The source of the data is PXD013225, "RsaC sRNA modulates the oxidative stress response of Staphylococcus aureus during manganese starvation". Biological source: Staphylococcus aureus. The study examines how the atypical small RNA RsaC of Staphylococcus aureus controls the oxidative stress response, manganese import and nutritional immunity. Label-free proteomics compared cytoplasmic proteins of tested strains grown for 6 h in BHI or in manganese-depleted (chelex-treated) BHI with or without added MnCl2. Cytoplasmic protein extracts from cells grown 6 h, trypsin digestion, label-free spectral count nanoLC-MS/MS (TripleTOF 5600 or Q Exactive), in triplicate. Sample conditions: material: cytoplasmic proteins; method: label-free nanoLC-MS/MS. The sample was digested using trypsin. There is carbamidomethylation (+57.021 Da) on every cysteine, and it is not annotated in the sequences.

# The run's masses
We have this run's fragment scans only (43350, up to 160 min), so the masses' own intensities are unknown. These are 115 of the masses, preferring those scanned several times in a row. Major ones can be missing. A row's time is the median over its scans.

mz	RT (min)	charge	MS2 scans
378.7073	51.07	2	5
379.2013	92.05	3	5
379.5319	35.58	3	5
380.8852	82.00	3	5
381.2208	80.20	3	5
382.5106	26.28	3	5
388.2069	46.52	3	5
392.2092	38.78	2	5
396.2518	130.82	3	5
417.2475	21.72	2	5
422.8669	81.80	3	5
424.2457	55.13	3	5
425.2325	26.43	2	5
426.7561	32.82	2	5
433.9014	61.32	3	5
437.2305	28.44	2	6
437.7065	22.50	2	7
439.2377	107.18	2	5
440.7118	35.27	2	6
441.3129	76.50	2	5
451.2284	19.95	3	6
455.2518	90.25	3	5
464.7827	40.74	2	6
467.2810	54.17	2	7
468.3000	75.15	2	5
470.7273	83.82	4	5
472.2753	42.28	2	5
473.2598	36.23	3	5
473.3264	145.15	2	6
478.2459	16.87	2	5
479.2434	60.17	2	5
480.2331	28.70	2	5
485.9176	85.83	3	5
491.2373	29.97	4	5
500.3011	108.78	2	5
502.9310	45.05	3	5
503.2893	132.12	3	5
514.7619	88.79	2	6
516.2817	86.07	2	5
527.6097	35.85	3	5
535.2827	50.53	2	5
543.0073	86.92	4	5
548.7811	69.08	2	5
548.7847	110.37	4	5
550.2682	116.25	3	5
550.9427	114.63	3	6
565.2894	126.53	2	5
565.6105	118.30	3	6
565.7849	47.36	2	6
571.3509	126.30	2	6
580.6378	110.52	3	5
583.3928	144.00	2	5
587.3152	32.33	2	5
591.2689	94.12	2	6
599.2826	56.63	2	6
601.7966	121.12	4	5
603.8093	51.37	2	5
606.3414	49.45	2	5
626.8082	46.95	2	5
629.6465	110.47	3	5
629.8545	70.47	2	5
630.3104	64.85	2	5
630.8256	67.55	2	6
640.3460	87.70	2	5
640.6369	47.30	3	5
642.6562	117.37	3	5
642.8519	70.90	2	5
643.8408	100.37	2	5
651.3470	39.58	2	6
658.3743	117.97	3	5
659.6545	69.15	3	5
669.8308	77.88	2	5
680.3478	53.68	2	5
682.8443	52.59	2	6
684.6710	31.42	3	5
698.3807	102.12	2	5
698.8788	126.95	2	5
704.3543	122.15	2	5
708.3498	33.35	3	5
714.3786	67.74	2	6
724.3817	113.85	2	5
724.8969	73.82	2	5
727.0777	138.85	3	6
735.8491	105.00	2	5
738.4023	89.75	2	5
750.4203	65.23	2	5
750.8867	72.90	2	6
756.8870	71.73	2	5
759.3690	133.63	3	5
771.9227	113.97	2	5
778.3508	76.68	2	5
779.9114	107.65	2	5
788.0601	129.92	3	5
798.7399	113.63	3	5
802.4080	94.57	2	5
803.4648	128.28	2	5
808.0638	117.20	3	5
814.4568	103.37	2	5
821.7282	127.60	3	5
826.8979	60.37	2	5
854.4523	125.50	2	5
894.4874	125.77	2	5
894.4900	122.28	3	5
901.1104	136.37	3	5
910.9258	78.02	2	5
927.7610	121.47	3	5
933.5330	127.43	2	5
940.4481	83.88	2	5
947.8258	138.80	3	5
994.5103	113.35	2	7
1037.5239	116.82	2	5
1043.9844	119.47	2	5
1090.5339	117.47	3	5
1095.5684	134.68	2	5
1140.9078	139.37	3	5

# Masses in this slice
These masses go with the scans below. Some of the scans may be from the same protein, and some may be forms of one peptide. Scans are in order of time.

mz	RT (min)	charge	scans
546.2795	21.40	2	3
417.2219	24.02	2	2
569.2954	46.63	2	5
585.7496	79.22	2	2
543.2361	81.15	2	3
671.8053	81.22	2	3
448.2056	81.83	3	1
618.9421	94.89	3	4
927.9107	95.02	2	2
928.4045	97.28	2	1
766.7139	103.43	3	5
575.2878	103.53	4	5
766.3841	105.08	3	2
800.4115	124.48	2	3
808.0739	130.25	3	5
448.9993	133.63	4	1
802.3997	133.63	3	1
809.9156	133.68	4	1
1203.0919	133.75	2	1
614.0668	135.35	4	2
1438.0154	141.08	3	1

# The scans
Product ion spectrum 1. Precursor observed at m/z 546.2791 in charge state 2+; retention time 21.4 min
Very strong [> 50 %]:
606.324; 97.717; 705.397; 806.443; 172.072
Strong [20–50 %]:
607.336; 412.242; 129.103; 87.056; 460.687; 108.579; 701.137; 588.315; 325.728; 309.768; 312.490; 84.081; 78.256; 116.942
Peak assignments: y5+ 606.324, y6+ 705.397, y7+ 806.443, b2+ 172.072, y1-H2O+ 129.103, y5-H2O+ 588.315, immonium K-NH3 84.081, immonium N 87.056
Best match: GNNTVMAKEK (0.90)
Protein: DNA-directed RNA polymerase subunit beta (rpoB, Q932F8)

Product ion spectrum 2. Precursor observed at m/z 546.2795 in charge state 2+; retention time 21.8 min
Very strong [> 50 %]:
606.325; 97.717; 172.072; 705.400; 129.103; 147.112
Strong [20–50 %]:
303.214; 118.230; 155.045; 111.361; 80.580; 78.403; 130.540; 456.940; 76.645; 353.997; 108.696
The same precursor as scan 1 and at about the same time. The peaks in common include scan 1's b2+, y5+ and y6+.
Peak assignments: y1+ 147.112, y5+ 606.325, y6+ 705.400, b2+ 172.072, y1-H2O+ 129.103, b2-NH3+ 155.045
Best match: GNNTVMAKEK (0.90)
Protein: DNA-directed RNA polymerase subunit beta (rpoB, Q932F8)

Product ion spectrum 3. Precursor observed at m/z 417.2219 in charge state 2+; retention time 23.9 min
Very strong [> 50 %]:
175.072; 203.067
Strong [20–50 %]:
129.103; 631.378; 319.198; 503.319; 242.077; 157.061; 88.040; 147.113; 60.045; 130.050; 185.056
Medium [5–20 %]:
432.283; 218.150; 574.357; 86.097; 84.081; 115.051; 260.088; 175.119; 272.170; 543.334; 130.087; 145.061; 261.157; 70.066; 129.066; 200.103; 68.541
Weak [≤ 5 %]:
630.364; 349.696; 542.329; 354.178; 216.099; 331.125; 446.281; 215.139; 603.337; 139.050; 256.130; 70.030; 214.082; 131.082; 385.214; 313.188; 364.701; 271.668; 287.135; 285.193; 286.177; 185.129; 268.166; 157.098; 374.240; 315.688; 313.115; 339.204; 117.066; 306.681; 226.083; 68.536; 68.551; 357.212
Peak assignments: y1+ 147.113, y2+ 218.150, y3+ 319.198, y4+ 432.283, y5+ 503.319, y6+ 574.357, y7+ 631.378, b2+ 203.067, b3+ 260.088, b4+ 331.125, y1-H2O+ 129.103, y1-NH3+ 130.087, b2-H2O+ 185.056, b3-H2O+ 242.077, b4-H2O+ 313.115, a1+ 88.040, a2+ 175.072, internal SG-CO 117.066, internal GA 129.066, internal SG 145.061, internal AI 185.129, internal GAA 200.103, internal IT 215.139, internal SGA 216.099, internal AIT-H2O 268.166, internal AIT 286.177, internal SGAA 287.135, internal GAAI 313.188, internal AAIT 357.212, immonium S 60.045, immonium K-NH3 84.081, immonium L/I 86.097
Best match: DSGAAITAK (0.99)
Protein: DNA-directed RNA polymerase subunit beta (rpoB, Q932F8)

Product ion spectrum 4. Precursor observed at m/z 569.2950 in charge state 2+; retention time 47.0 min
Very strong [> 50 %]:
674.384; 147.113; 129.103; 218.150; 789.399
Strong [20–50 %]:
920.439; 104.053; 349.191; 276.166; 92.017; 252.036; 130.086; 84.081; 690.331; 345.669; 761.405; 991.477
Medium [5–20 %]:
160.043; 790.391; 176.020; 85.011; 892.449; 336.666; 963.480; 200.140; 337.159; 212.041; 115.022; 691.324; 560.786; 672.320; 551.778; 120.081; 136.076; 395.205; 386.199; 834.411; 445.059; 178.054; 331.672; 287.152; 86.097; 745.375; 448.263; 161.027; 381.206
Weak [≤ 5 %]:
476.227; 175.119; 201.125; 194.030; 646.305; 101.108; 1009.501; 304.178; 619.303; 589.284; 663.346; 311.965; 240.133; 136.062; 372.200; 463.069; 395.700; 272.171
Peak assignments: y1+ 147.113, y2+ 218.150, y3+ 349.191, y4+ 448.263, y6+ 663.346, y8+ 834.411, b2+ 304.178, b5+ 589.284, b6+ 690.331, b6++ 345.669, b7+ 789.399, b7++ 395.205, b8+ 920.439, b9+ 991.477, y1-H2O+ 129.103, y1-NH3+ 130.086, y2-H2O+ 200.140, y2-NH3+ 201.125, b2-NH3+ 287.152, b6-H2O+ 672.320, b6-H2O++ 336.666, b6-NH3++ 337.159, b7-H2O++ 386.199, a7+ 761.405, a8+ 892.449, a9+ 963.480, p-NH3++ 560.786, immonium K-NH3 84.081, immonium K 101.108, immonium M 104.053, immonium F 120.081
Best match: FRGNNTVMAK (0.99)
Protein: DNA-directed RNA polymerase subunit beta (rpoB, Q932F8)

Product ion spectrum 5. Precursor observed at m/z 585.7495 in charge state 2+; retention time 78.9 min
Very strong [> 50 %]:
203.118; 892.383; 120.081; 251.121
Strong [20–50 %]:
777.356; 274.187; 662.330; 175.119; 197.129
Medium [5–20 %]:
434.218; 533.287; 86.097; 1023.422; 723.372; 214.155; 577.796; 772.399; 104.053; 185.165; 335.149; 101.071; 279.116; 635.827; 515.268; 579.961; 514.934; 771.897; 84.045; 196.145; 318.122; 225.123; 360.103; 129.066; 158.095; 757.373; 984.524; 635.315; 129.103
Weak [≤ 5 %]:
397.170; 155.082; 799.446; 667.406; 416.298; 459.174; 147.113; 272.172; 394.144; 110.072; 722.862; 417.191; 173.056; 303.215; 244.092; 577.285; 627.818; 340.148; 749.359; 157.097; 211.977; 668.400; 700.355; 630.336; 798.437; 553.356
Peak assignments: y1+ 175.119, y2+ 335.149, y3+ 434.218, y4+ 533.287, y5+ 662.330, y6+ 777.356, y7+ 892.383, y8+ 1023.422, b2+ 279.116, b3+ 394.144, y2-NH3+ 318.122, y3-NH3+ 417.191, a2+ 251.121, internal DDE 360.103, internal DDEV 459.174, immonium E-H2O 84.045, immonium M 104.053, immonium F 120.081
Best match: FMDDEVVCR (0.99)
Protein: DNA-directed RNA polymerase subunit beta (rpoB, Q932F8)

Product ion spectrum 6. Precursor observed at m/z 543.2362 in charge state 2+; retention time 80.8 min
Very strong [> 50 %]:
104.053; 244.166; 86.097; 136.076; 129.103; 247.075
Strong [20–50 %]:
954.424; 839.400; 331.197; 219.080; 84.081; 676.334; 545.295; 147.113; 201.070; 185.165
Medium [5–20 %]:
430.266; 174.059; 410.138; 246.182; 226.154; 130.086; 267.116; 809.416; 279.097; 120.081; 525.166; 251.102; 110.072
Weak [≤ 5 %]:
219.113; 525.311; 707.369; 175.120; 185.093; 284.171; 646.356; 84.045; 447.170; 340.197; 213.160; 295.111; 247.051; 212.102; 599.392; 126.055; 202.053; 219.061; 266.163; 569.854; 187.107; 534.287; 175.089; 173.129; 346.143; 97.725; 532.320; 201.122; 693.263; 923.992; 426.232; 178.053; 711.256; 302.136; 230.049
Peak assignments: y1+ 147.113, y2+ 244.166, y3+ 331.197, y4+ 430.266, y5+ 545.295, y6+ 676.334, y7+ 839.400, y8+ 954.424, b2+ 247.075, b3+ 410.138, y1-H2O+ 129.103, y1-NH3+ 130.086, y2-H2O+ 226.154, a2+ 219.080, internal SP 185.093, internal VS 187.107, internal DY-CO 251.102, internal YM-CO 267.116, internal DY 279.097, internal YM 295.111, internal DVS 302.136, internal MDV 346.143, internal DYMD 525.166, immonium K-NH3 84.081, immonium M 104.053, immonium Y 136.076
Best match: MDYMDVSPK (0.99)
Protein: DNA-directed RNA polymerase subunit beta (rpoB, Q932F8)

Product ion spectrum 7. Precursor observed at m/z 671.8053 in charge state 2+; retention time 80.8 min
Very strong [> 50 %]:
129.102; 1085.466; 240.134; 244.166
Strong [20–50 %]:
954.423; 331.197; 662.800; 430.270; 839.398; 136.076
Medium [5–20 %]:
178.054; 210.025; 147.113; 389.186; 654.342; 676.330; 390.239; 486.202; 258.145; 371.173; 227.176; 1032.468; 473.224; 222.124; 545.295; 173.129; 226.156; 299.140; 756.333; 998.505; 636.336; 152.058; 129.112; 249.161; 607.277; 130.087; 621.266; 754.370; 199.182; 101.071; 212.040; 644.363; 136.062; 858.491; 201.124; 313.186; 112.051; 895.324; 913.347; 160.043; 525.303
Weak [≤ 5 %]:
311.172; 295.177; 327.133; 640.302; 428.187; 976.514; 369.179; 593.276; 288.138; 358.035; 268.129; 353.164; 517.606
Against scan 6, the neutral mass is about 257.14 Da heavier. Shared peaks include that scan's y1+, y2+, y3+, y4+, y5+, y6+, y7+ and y8+.
Peak assignments: y1+ 147.113, y2+ 244.166, y3+ 331.197, y4+ 430.270, y5+ 545.295, y6+ 676.330, y7+ 839.398, y8+ 954.423, y9+ 1085.466, y10++ 607.277, b2+ 258.145, b3+ 389.186, b7+ 913.347, y1-H2O+ 129.102, y1-NH3+ 130.087, y2-H2O+ 226.156, y3-H2O+ 313.186, b2-H2O+ 240.134, b3-H2O+ 371.173, b4-H2O+ 486.202, b7-H2O+ 895.324, p-H2O++ 662.800, immonium Y 136.076
Best match: EKMDYMDVSPK (0.99)
Protein: DNA-directed RNA polymerase subunit beta (rpoB, Q932F8)

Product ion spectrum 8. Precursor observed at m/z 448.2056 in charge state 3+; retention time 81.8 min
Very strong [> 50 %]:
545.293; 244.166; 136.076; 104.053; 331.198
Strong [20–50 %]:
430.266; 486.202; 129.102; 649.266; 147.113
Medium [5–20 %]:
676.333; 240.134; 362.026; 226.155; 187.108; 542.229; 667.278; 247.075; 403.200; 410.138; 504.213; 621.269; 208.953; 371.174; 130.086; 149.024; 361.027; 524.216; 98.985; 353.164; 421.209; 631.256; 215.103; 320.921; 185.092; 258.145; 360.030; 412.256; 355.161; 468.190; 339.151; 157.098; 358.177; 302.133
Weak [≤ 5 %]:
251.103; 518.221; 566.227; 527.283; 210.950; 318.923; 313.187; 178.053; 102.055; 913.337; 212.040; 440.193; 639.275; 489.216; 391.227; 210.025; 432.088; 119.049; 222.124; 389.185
The same neutral mass as scan 7, in a different charge state. Shared peaks include that scan's b3+, b7+, y1+, y2+, y3+, y4+, y5+ and y6+.
Peak assignments: y1+ 147.113, y2+ 244.166, y3+ 331.198, y4+ 430.266, y5+ 545.293, y6+ 676.333, b2+ 258.145, b3+ 389.185, b4+ 504.213, b5+ 667.278, b7+ 913.337, y1-H2O+ 129.102, y1-NH3+ 130.086, y2-H2O+ 226.155, y3-H2O+ 313.187, y3-H2O++ 157.098, y4-H2O+ 412.256, y5-H2O+ 527.283, b2-H2O+ 240.134, b3-H2O+ 371.174, b4-H2O+ 486.202, b5-H2O+ 649.266, a1+ 102.055, internal SP 185.092, internal VS 187.108, internal DV 215.103, internal MD 247.075, internal DVS 302.133, internal MDY 410.138, immonium M 104.053, immonium Y 136.076
Best match: EKMDYMDVSPK (0.99)
Protein: DNA-directed RNA polymerase subunit beta (rpoB, Q932F8)

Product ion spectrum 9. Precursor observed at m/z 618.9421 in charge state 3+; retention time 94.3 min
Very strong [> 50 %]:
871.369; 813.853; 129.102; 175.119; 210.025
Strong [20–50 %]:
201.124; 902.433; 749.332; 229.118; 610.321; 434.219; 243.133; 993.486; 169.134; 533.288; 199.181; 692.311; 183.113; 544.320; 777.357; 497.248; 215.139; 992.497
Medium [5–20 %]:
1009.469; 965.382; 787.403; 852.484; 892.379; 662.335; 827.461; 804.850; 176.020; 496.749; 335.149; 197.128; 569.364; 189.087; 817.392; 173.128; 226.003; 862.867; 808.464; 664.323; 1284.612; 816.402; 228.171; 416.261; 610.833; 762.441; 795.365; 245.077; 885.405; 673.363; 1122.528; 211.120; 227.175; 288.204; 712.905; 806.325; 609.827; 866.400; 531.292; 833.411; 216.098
Compared with scan 5, this peptide measures about 684.32 Da heavier. The peaks in common include scan 5's y1+, y2+, y3+, y4+, y5+, y6+ and y7+.
Peak assignments: y1+ 175.119, y2+ 335.149, y3+ 434.219, y4+ 533.288, y5+ 662.335, y6+ 777.357, y7+ 892.379, y11++ 692.311, y12++ 749.332, y13++ 813.853, y14++ 871.369, b2+ 229.118, y13-H2O++ 804.850, a2+ 201.124
Best match: LDENGRFMDDEVVCR (0.99)
Protein: DNA-directed RNA polymerase subunit beta (rpoB, Q932F8)

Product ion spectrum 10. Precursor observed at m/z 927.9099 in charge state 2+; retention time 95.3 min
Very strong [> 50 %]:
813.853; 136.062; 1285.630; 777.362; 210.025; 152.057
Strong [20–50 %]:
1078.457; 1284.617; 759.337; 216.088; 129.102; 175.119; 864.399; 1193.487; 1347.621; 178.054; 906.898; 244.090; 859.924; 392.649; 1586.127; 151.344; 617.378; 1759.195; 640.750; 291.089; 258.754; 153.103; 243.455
Same neutral mass as scan 9, at another charge. The peaks in common include scan 9's y1+, y6+ and y13++.
Peak assignments: y1+ 175.119, y6+ 777.362, y13++ 813.853, b9+ 1078.457, b10+ 1193.487, y6-H2O+ 759.337
Best match: LDENGRFMDDEVVCR (0.90)
Protein: DNA-directed RNA polymerase subunit beta (rpoB, Q932F8)

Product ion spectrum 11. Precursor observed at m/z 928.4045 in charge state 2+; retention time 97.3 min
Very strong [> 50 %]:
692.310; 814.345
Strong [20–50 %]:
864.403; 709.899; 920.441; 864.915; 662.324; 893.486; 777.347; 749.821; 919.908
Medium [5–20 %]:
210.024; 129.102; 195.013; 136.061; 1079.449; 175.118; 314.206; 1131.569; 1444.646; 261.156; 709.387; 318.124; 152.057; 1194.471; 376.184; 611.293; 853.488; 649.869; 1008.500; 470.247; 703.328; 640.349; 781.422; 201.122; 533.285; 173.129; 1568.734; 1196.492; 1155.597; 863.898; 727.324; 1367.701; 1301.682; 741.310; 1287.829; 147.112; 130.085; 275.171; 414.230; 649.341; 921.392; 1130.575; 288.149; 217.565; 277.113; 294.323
Relative to scan 10, this peptide measures about 0.99 Da heavier. The peaks in common include that scan's y1+ and y6+. Shifted by that mass, divided by the ion's charge: that scan's b9+ to 1079.449, b10+ to 1194.471, y13++ to 814.345.
Peak assignments: y1+ 175.118, y4+ 533.285, y5+ 662.324, y6+ 777.347, y11++ 692.310, y12++ 749.821, y13++ 814.345, b9+ 1079.449, b10+ 1194.471, y2-NH3+ 318.124, y12-NH3++ 741.310, a2+ 201.122
Best match: LDEN(deam)GRFMDDEVVCR (0.99)
Protein: DNA-directed RNA polymerase subunit beta (rpoB, Q932F8)

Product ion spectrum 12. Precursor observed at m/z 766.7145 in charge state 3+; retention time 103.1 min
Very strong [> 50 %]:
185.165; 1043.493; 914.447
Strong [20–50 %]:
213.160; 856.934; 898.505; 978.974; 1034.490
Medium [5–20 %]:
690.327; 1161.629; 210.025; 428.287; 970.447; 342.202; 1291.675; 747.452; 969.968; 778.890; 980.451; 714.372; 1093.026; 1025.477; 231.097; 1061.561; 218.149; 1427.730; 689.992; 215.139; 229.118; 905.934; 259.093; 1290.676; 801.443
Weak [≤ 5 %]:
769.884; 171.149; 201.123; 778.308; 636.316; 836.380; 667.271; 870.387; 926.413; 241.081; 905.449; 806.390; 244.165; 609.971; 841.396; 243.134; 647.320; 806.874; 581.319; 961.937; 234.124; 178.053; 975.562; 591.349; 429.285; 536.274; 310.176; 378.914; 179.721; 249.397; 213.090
Peak assignments: y2+ 218.149, y4+ 428.287, y5+ 591.349, y6+ 747.452, y8+ 975.562, y10+ 1161.629, y10++ 581.319, y11+ 1290.676, y12+ 1427.730, y12++ 714.372, y13++ 778.890, y15++ 856.934, y16++ 914.447, y17++ 978.974, y18++ 1043.493, y19++ 1093.026, b2+ 213.160, b3+ 342.202, y2-NH3+ 201.123, y13-H2O++ 769.884, y16-H2O++ 905.449, y16-NH3++ 905.934, y17-H2O++ 969.968, y17-NH3++ 970.447, y18-H2O++ 1034.490, a2+ 185.165, internal EL-CO 215.139, internal VE 229.118, internal EE-CO 231.097, internal EE-H2O 241.081, internal EL 243.134, internal EE 259.093
Best match: LVEEN(deam)GVEHEGELDRYPLAK (0.99)
Protein: DNA-directed RNA polymerase subunit beta (rpoB, Q932F8)

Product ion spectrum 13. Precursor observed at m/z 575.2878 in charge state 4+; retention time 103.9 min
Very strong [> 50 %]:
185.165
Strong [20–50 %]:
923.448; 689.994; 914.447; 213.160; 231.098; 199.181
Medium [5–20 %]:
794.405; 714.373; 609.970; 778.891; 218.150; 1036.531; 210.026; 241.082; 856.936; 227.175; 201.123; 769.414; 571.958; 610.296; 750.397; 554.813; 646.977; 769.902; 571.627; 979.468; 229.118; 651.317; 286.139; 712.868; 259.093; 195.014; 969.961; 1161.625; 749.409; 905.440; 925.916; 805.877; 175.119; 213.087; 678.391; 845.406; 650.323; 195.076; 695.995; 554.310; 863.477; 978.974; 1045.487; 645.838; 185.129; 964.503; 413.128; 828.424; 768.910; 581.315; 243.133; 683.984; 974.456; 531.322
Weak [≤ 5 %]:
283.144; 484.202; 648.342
The same neutral mass as scan 12, at another charge. The peaks in common include scan 12's y2+, y10+, y10++, y12++, y13++, y15++, y16++ and y17++.
Peak assignments: y2+ 218.150, y10+ 1161.625, y10++ 581.315, y11++ 645.838, y12++ 714.373, y13++ 778.891, y14++ 828.424, y15++ 856.936, y15+++ 571.627, y16++ 914.447, y16+++ 609.970, y17++ 978.974, y18+++ 695.995, b2+ 213.160, y2-NH3+ 201.123, y16-H2O++ 905.440, y17-H2O++ 969.961, a2+ 185.165, internal GVE 286.139, y15+++ isotope 571.958, y17++ isotope 979.468
Best match: LVEEN(deam)GVEHEGELDRYPLAK (0.98)
Protein: DNA-directed RNA polymerase subunit beta (rpoB, Q932F8)

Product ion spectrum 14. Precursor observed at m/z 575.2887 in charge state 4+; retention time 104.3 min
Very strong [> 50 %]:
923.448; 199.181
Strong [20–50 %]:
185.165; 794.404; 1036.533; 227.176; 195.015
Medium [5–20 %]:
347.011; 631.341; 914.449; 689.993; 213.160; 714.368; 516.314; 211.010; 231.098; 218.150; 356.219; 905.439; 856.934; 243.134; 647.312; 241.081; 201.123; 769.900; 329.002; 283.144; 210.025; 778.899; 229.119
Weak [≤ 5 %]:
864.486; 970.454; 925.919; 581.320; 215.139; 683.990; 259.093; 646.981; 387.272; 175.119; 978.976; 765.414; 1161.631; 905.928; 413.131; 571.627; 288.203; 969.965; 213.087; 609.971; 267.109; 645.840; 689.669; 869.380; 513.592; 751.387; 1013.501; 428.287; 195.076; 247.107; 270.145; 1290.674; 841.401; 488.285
Same precursor as scan 13 and at about the same time. Recurring here: scan 13's y11++, y12++, y13++, y15++, y15+++, y16++, y16+++ and y17++.
Peak assignments: y2+ 218.150, y4+ 428.287, y8++ 488.285, y10+ 1161.631, y10++ 581.320, y11+ 1290.674, y11++ 645.840, y12++ 714.368, y13++ 778.899, y15++ 856.934, y15+++ 571.627, y16++ 914.449, y16+++ 609.971, y17++ 978.976, b2+ 213.160, y2-NH3+ 201.123, y16-H2O++ 905.439, y16-NH3++ 905.928, y17-H2O++ 969.965, y17-NH3++ 970.454, a2+ 185.165
Best match: LVEEN(deam)GVEHEGELDRYPLAK (0.98)
Protein: DNA-directed RNA polymerase subunit beta (rpoB, Q932F8)

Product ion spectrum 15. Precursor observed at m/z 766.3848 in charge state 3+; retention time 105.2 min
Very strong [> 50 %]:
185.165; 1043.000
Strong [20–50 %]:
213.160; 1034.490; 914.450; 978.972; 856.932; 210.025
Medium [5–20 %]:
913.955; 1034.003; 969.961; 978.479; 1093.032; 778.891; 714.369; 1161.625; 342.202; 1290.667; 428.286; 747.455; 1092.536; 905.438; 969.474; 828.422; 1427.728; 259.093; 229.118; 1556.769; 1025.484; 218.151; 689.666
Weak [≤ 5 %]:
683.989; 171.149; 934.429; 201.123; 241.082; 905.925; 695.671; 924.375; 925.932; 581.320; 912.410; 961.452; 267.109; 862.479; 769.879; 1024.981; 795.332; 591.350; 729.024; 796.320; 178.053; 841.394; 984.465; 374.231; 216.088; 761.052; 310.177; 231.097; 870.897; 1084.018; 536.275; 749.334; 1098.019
Compared with scan 12, this peptide measures about 0.99 Da lighter. The peaks in common include that scan's y6+, y10+, y10++, y11+, y12+, y12++, y13++ and y15++. Moved by the same mass, divided by the ion's charge: that scan's y16++ to 913.955, y17++ to 978.479, y18++ to 1043.000, y19++ to 1092.536.
Peak assignments: y2+ 218.151, y4+ 428.286, y5+ 591.350, y6+ 747.455, y6++ 374.231, y7+ 862.479, y10+ 1161.625, y10++ 581.320, y11+ 1290.667, y12+ 1427.728, y12++ 714.369, y13+ 1556.769, y13++ 778.891, y14++ 828.422, y15++ 856.932, y16++ 913.955, y17++ 978.479, y18++ 1043.000, y18+++ 695.671, y19++ 1092.536, b2+ 213.160, b3+ 342.202, y2-NH3+ 201.123, y13-H2O++ 769.879, y16-NH3++ 905.438, y17-H2O++ 969.474, y17-NH3++ 969.961, y18-H2O++ 1034.003, y18-NH3++ 1034.490, y19-NH3++ 1084.018, a2+ 185.165, internal VE 229.118, internal EE-CO 231.097, internal EE-H2O 241.082, internal EE 259.093, internal EH 267.109, y16++ isotope 914.450, y17++ isotope 978.972, y19++ isotope 1093.032
Best match: LVEENGVEHEGELDRYPLAK (0.99)
Protein: DNA-directed RNA polymerase subunit beta (rpoB, Q932F8)

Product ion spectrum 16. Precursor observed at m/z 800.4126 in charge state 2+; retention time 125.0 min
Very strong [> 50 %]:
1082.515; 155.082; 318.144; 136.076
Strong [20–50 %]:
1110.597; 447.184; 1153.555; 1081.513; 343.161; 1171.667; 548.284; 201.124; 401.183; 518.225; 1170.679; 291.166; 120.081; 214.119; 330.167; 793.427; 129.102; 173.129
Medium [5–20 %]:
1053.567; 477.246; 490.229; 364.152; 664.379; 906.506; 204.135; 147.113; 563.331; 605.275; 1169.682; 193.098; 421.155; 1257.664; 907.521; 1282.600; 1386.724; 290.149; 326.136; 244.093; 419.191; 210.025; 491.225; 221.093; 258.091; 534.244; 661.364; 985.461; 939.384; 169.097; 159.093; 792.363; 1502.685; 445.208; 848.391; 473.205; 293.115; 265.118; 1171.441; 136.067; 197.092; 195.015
Peak assignments: y1+ 147.113, y4+ 563.331, y5+ 664.379, y6+ 793.427, y7+ 906.506, y8+ 1053.567, y9+ 1110.597, y10+ 1257.664, b2+ 214.119, b3+ 343.161, b4+ 490.229, y1-H2O+ 129.102, b2-NH3+ 197.092, b3-NH3+ 326.136, b4-NH3+ 473.205, immonium F 120.081, immonium Y 136.076
Best match: VNEFGFIETPYRK (0.99)
Protein: DNA-directed RNA polymerase subunit beta (rpoB, Q932F8)

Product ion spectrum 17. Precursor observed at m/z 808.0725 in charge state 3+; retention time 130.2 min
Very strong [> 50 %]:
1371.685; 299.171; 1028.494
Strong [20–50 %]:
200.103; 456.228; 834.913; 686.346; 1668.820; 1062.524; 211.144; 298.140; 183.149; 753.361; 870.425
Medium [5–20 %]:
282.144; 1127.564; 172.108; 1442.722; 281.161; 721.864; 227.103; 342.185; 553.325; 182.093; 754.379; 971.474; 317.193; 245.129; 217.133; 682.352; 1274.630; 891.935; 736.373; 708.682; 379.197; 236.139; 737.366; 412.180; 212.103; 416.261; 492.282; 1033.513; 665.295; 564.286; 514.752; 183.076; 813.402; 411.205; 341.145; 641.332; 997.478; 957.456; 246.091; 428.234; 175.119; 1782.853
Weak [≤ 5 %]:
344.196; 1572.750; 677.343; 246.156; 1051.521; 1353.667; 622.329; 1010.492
Peak assignments: y1+ 175.119, y2+ 246.156, y3+ 317.193, y4+ 416.261, y5+ 553.325, y7+ 813.402, y8+ 870.425, y9+ 971.474, y10+ 1028.494, y10++ 514.752, y11+ 1127.564, y11++ 564.286, y12+ 1274.630, y13+ 1371.685, y13++ 686.346, y14+ 1442.722, y14++ 721.864, y16+ 1668.820, y16++ 834.913, y17+ 1782.853, y17++ 891.935, y18++ 957.456, y20++ 1062.524, y20+++ 708.682, b2+ 200.103, b3+ 299.171, b10+ 1051.521, y10-H2O+ 1010.492, y13-H2O+ 1353.667, y13-H2O++ 677.343, b2-H2O+ 182.093, b2-NH3+ 183.076, b3-H2O+ 281.161, b3-NH3+ 282.144, b4-NH3+ 379.197, b5-NH3+ 492.282, b7-NH3+ 737.366, b10-H2O+ 1033.513, a2+ 172.108, internal PL-CO 183.149, internal PL 211.144, internal NP 212.103, internal PF-CO 217.133, internal PE 227.103, internal PF 245.129, internal MN 246.091, internal PEA 298.140, internal NPE 341.145, internal PLM 342.185, internal PFV 344.196, internal NPEA 412.180, internal PLMN 456.228, internal PEAPFV 641.332
Best match: QAVPLMNPEAPFVGTGMEHVAAR (0.99)
Protein: DNA-directed RNA polymerase subunit beta (rpoB, Q932F8)

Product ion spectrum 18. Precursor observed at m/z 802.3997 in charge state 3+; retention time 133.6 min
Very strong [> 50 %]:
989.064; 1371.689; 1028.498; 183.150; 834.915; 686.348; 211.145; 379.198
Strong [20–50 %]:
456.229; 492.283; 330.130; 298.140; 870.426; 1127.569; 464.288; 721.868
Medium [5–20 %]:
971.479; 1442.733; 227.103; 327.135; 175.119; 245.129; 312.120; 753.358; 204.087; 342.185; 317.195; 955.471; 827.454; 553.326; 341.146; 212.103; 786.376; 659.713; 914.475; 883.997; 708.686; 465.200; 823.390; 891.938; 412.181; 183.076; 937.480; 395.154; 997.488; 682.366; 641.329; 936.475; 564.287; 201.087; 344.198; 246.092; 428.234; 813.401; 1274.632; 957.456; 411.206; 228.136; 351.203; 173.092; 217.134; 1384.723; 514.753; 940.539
Against scan 17, the neutral mass is about 17.02 Da lighter. Shared peaks include scan 17's y13+, y13++, y14+, y14++, y16++, y17++, y18++ and y20+++.
Peak assignments: y1+ 175.119, y3+ 317.195, y5+ 553.326, y6+ 682.366, y7+ 813.401, y8+ 870.426, y9+ 971.479, y10+ 1028.498, y10++ 514.753, y11+ 1127.569, y11++ 564.287, y12+ 1274.632, y13+ 1371.689, y13++ 686.348, y14+ 1442.733, y14++ 721.868, y16++ 834.915, y17++ 891.938, y18++ 957.456, y20+++ 708.686, b2+ 183.076, b4+ 379.198, b5+ 492.283, a4+ 351.203, a5+ 464.288, internal EA-CO 173.092, internal PL-CO 183.150, internal EA 201.087, internal PL 211.145, internal NP 212.103, internal PF-CO 217.134, internal PE 227.103, internal PF 245.129, internal MN 246.092, internal PEA 298.140, internal NPE 341.146, internal PLM 342.185, internal PFV 344.198, internal NPEA 412.181, internal PLMN 456.229, internal PEAPFV 641.329
Best match: (pyro)-QAVPLMNPEAPFVGTGMEHVAAR (0.99)
Protein: DNA-directed RNA polymerase subunit beta (rpoB, Q932F8)

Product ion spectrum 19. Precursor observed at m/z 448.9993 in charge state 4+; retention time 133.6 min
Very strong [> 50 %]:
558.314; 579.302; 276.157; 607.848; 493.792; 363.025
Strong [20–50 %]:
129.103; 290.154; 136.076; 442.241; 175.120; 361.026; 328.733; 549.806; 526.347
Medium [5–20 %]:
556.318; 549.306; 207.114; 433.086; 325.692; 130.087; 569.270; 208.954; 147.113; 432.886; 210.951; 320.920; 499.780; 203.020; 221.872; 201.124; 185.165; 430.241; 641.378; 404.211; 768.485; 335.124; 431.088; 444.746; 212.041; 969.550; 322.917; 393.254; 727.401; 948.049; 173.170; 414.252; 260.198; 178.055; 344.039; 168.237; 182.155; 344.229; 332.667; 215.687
Peak assignments: y1+ 175.120, y5++ 328.733, y6++ 393.254, y8++ 493.792, y9++ 558.314, y10++ 607.848, b4+ 442.241, b5+ 579.302, b5++ 290.154, b7++ 404.211, b10++ 569.270, y4-NH3+ 526.347, y8-NH3+ 969.550, y9-H2O++ 549.306, p-NH3++++ 444.746, y9-H2O++ isotope 549.806
Best match: GRVEHVESNEILVRR (0.99)
Protein: DNA-directed RNA polymerase subunit beta (rpoB, Q932F8)

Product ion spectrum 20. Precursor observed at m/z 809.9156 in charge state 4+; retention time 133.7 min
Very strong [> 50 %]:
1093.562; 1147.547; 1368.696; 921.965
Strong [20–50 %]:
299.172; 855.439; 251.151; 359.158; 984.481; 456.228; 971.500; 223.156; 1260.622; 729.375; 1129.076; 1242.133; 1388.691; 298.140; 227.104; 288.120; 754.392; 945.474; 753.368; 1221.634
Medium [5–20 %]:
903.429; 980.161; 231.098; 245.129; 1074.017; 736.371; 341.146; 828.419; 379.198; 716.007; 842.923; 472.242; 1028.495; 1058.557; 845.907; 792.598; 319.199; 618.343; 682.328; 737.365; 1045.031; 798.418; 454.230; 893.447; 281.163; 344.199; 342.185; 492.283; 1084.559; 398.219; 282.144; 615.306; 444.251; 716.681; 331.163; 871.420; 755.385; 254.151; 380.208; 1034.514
Relative to scan 17, this peptide measures about 814.44 Da heavier. Shared peaks include scan 17's b3+. Shifted by that mass, divided by the ion's charge: scan 17's y10++ to 921.965 (y19++ here), y11++ to 971.500 (y20++ here), y13++ to 1093.562 (y22++ here), y14++ to 1129.076 (y23++ here), y16++ to 1242.133 (y25++ here).
Peak assignments: y3+ 319.199, y17++ 842.923, y18++ 893.447, y19++ 921.965, y20++ 971.500, y21++ 1045.031, y22++ 1093.562, y22+++ 729.375, y23++ 1129.076, y25++ 1242.133, y25+++ 828.419, y29+++ 980.161, b3+ 299.172, b7+ 754.392, y22-H2O++ 1084.559, b3-H2O+ 281.163, b3-NH3+ 282.144, b4-NH3+ 379.198, b5-NH3+ 492.283, b7-NH3+ 737.365, internal PEA 298.140, internal NPE 341.146, internal PLM 342.185, internal PFV 344.199, internal PLMN 456.228, internal PLMNPE 682.328
Best match: QAVPLMNPEAPFVGTGMEHVAARDSGAAITAK (0.90)
Protein: DNA-directed RNA polymerase subunit beta (rpoB, Q932F8)

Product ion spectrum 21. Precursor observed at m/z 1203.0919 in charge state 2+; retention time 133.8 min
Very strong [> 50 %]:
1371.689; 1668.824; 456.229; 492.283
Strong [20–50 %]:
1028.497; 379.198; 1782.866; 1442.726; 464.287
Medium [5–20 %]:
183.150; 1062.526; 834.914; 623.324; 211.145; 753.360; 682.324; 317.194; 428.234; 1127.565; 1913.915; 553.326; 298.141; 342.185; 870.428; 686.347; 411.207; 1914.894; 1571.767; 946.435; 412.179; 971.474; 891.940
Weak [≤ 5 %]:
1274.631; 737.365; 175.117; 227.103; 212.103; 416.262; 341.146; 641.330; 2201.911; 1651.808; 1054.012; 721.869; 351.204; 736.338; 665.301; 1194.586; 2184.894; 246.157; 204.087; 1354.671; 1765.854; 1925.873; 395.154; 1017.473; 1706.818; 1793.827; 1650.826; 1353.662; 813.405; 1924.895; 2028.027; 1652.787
The same neutral mass as scan 18, in a different charge state and at about the same time. The peaks in common include scan 18's y11+, y12+, y13+, y13++, y14+, y14++, y16++ and y17++.
Peak assignments: y1+ 175.117, y2+ 246.157, y3+ 317.194, y4+ 416.262, y5+ 553.326, y7+ 813.405, y8+ 870.428, y9+ 971.474, y10+ 1028.497, y11+ 1127.565, y12+ 1274.631, y13+ 1371.689, y13++ 686.347, y14+ 1442.726, y14++ 721.869, y15+ 1571.767, y16+ 1668.824, y16++ 834.914, y17+ 1782.866, y17++ 891.940, y18+ 1913.915, y20++ 1062.526, b4+ 379.198, b5+ 492.283, b6+ 623.324, b7+ 737.365, y13-NH3+ 1354.671, y16-NH3+ 1651.808, y20-NH3++ 1054.012, b9-NH3+ 946.435, b10-NH3+ 1017.473, a4+ 351.204, a5+ 464.287, p-NH3++ 1194.586, internal PL-CO 183.150, internal PL 211.145, internal NP 212.103, internal PE 227.103, internal PEA 298.141, internal NPE 341.146, internal PLM 342.185, internal PLMN 456.229, internal PEAPFV 641.330, internal PLMNPE 682.324
Best match: (pyro)-QAVPLMNPEAPFVGTGMEHVAAR (0.99)
Protein: DNA-directed RNA polymerase subunit beta (rpoB, Q932F8)

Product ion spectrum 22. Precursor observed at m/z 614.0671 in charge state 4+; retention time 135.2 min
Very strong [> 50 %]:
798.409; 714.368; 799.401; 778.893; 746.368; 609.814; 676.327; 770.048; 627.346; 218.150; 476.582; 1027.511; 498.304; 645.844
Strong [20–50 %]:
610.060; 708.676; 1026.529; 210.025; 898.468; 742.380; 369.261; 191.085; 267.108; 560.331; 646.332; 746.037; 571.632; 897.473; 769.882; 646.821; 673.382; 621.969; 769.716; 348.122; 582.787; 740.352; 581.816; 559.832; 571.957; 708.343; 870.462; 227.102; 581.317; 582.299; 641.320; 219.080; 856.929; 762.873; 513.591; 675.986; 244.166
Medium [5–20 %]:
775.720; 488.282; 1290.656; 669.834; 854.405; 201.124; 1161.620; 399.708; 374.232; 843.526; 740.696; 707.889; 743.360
Relative to scan 15, this peptide measures about 156.11 Da heavier. Recurring here: that scan's y2+, y6++, y10+, y10++, y11+, y12++, y13++ and y15++. Moved by the same mass: scan 15's b2+ to 369.261 (b3+ here), b3+ to 498.304 (b4+ here).
Peak assignments: y2+ 218.150, y6++ 374.232, y8++ 488.282, y10+ 1161.620, y10++ 581.317, y11+ 1290.656, y11++ 645.844, y12++ 714.368, y12+++ 476.582, y13++ 778.893, y15++ 856.929, y15+++ 571.632, b3+ 369.261, b4+ 498.304, b5+ 627.346, b7+ 798.409, b7++ 399.708, b8+ 897.473, b9+ 1026.529, b10++ 582.299, b11++ 646.821, b17+++ 675.986, b18+++ 708.343, b19+++ 746.037, b20+++ 769.716, y2-NH3+ 201.124, y13-H2O++ 769.882, p-NH3++++ 609.814, internal EH 267.108, y10++ isotope 581.816, p-NH3++++ isotope 610.060, b18+++ isotope 708.676, b19+++ isotope 746.368, b20+++ isotope 770.048
Best match: RLVEENGVEHEGELDRYPLAK (0.99)
Protein: DNA-directed RNA polymerase subunit beta (rpoB, Q932F8)

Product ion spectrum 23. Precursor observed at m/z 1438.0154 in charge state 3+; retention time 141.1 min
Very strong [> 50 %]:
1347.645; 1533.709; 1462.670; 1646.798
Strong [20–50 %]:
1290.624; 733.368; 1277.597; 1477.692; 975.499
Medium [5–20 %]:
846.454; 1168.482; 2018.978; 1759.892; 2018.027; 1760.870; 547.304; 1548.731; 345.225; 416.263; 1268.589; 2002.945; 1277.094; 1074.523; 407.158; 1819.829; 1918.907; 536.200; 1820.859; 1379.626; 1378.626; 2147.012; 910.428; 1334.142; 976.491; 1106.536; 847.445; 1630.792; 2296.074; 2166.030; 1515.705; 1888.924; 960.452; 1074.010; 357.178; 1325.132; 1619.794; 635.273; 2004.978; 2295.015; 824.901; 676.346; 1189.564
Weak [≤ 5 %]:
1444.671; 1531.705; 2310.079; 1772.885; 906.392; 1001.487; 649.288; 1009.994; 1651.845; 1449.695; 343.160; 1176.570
Peak assignments: y3+ 345.225, y4+ 416.263, y5+ 547.304, y6+ 676.346, y7+ 733.368, y8+ 846.454, y9+ 975.499, y10+ 1106.536, y12+ 1290.624, y13+ 1347.645, y14+ 1462.670, y15+ 1533.709, y16+ 1646.798, y17+ 1759.892, y18+ 1888.924, y19+ 2002.945, y20+ 2166.030, b10+ 1168.482, b12+ 1378.626, b13+ 1477.692, b14+ 1548.731, b17+ 1819.829, b17++ 910.428, b18+ 1918.907, b20+ 2147.012, b20++ 1074.010, b21+ 2310.079, b23++ 1277.094, y14-H2O+ 1444.671, y15-H2O+ 1515.705, y20-H2O++ 1074.523, b14-NH3+ 1531.705, b23-NH3++ 1268.589, b24-NH3++ 1325.132, a13+ 1449.695, internal AVGD 343.160, internal NEI 357.178, internal EYN 407.158, internal EYNE 536.200, b23++ isotope 1277.597, b12+ isotope 1379.626
Best match: SNSGTCYNQRPIVAVGDVVEYNEILADGPSMELGEMALGR (0.98)
Protein: DNA-directed RNA polymerase subunit beta (rpoB, Q932F8)

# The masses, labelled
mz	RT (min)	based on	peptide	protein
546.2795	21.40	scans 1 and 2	GNNTVMAKEK	rpoB
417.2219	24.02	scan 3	DSGAAITAK	rpoB
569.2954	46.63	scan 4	FRGNNTVMAK	rpoB
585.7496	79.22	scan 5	FMDDEVVCR	rpoB
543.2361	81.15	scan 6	MDYMDVSPK	rpoB
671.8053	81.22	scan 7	EKMDYMDVSPK	rpoB
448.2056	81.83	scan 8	EKMDYMDVSPK	rpoB
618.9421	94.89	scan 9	LDENGRFMDDEVVCR	rpoB
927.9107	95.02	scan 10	LDENGRFMDDEVVCR	rpoB
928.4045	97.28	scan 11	LDEN(deam)GRFMDDEVVCR	rpoB
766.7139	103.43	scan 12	LVEEN(deam)GVEHEGELDRYPLAK	rpoB
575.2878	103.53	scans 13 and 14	LVEEN(deam)GVEHEGELDRYPLAK	rpoB
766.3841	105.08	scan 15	LVEENGVEHEGELDRYPLAK	rpoB
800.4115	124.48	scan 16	VNEFGFIETPYRK	rpoB
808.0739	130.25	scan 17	QAVPLMNPEAPFVGTGMEHVAAR	rpoB
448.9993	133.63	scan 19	GRVEHVESNEILVRR	rpoB
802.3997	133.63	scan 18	(pyro)-QAVPLMNPEAPFVGTGMEHVAAR	rpoB
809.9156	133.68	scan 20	QAVPLMNPEAPFVGTGMEHVAARDSGAAITAK	rpoB
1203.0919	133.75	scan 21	(pyro)-QAVPLMNPEAPFVGTGMEHVAAR	rpoB
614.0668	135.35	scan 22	RLVEENGVEHEGELDRYPLAK	rpoB
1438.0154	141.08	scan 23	SNSGTCYNQRPIVAVGDVVEYNEILADGPSMELGEMALGR	rpoB

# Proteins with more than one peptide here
- Scans 1, 2, 3, 4, 5, 6, 7, 8, 9, 10, 11, 12, 13, 14, 15, 16, 17, 18, 19, 20, 21, 22 and 23: 14 peptides of DNA-directed RNA polymerase subunit beta (rpoB, Q932F8). These scans cover residues 536-548, 580-615, 645-676, 679-713 and 717-756 of its 1183 residues.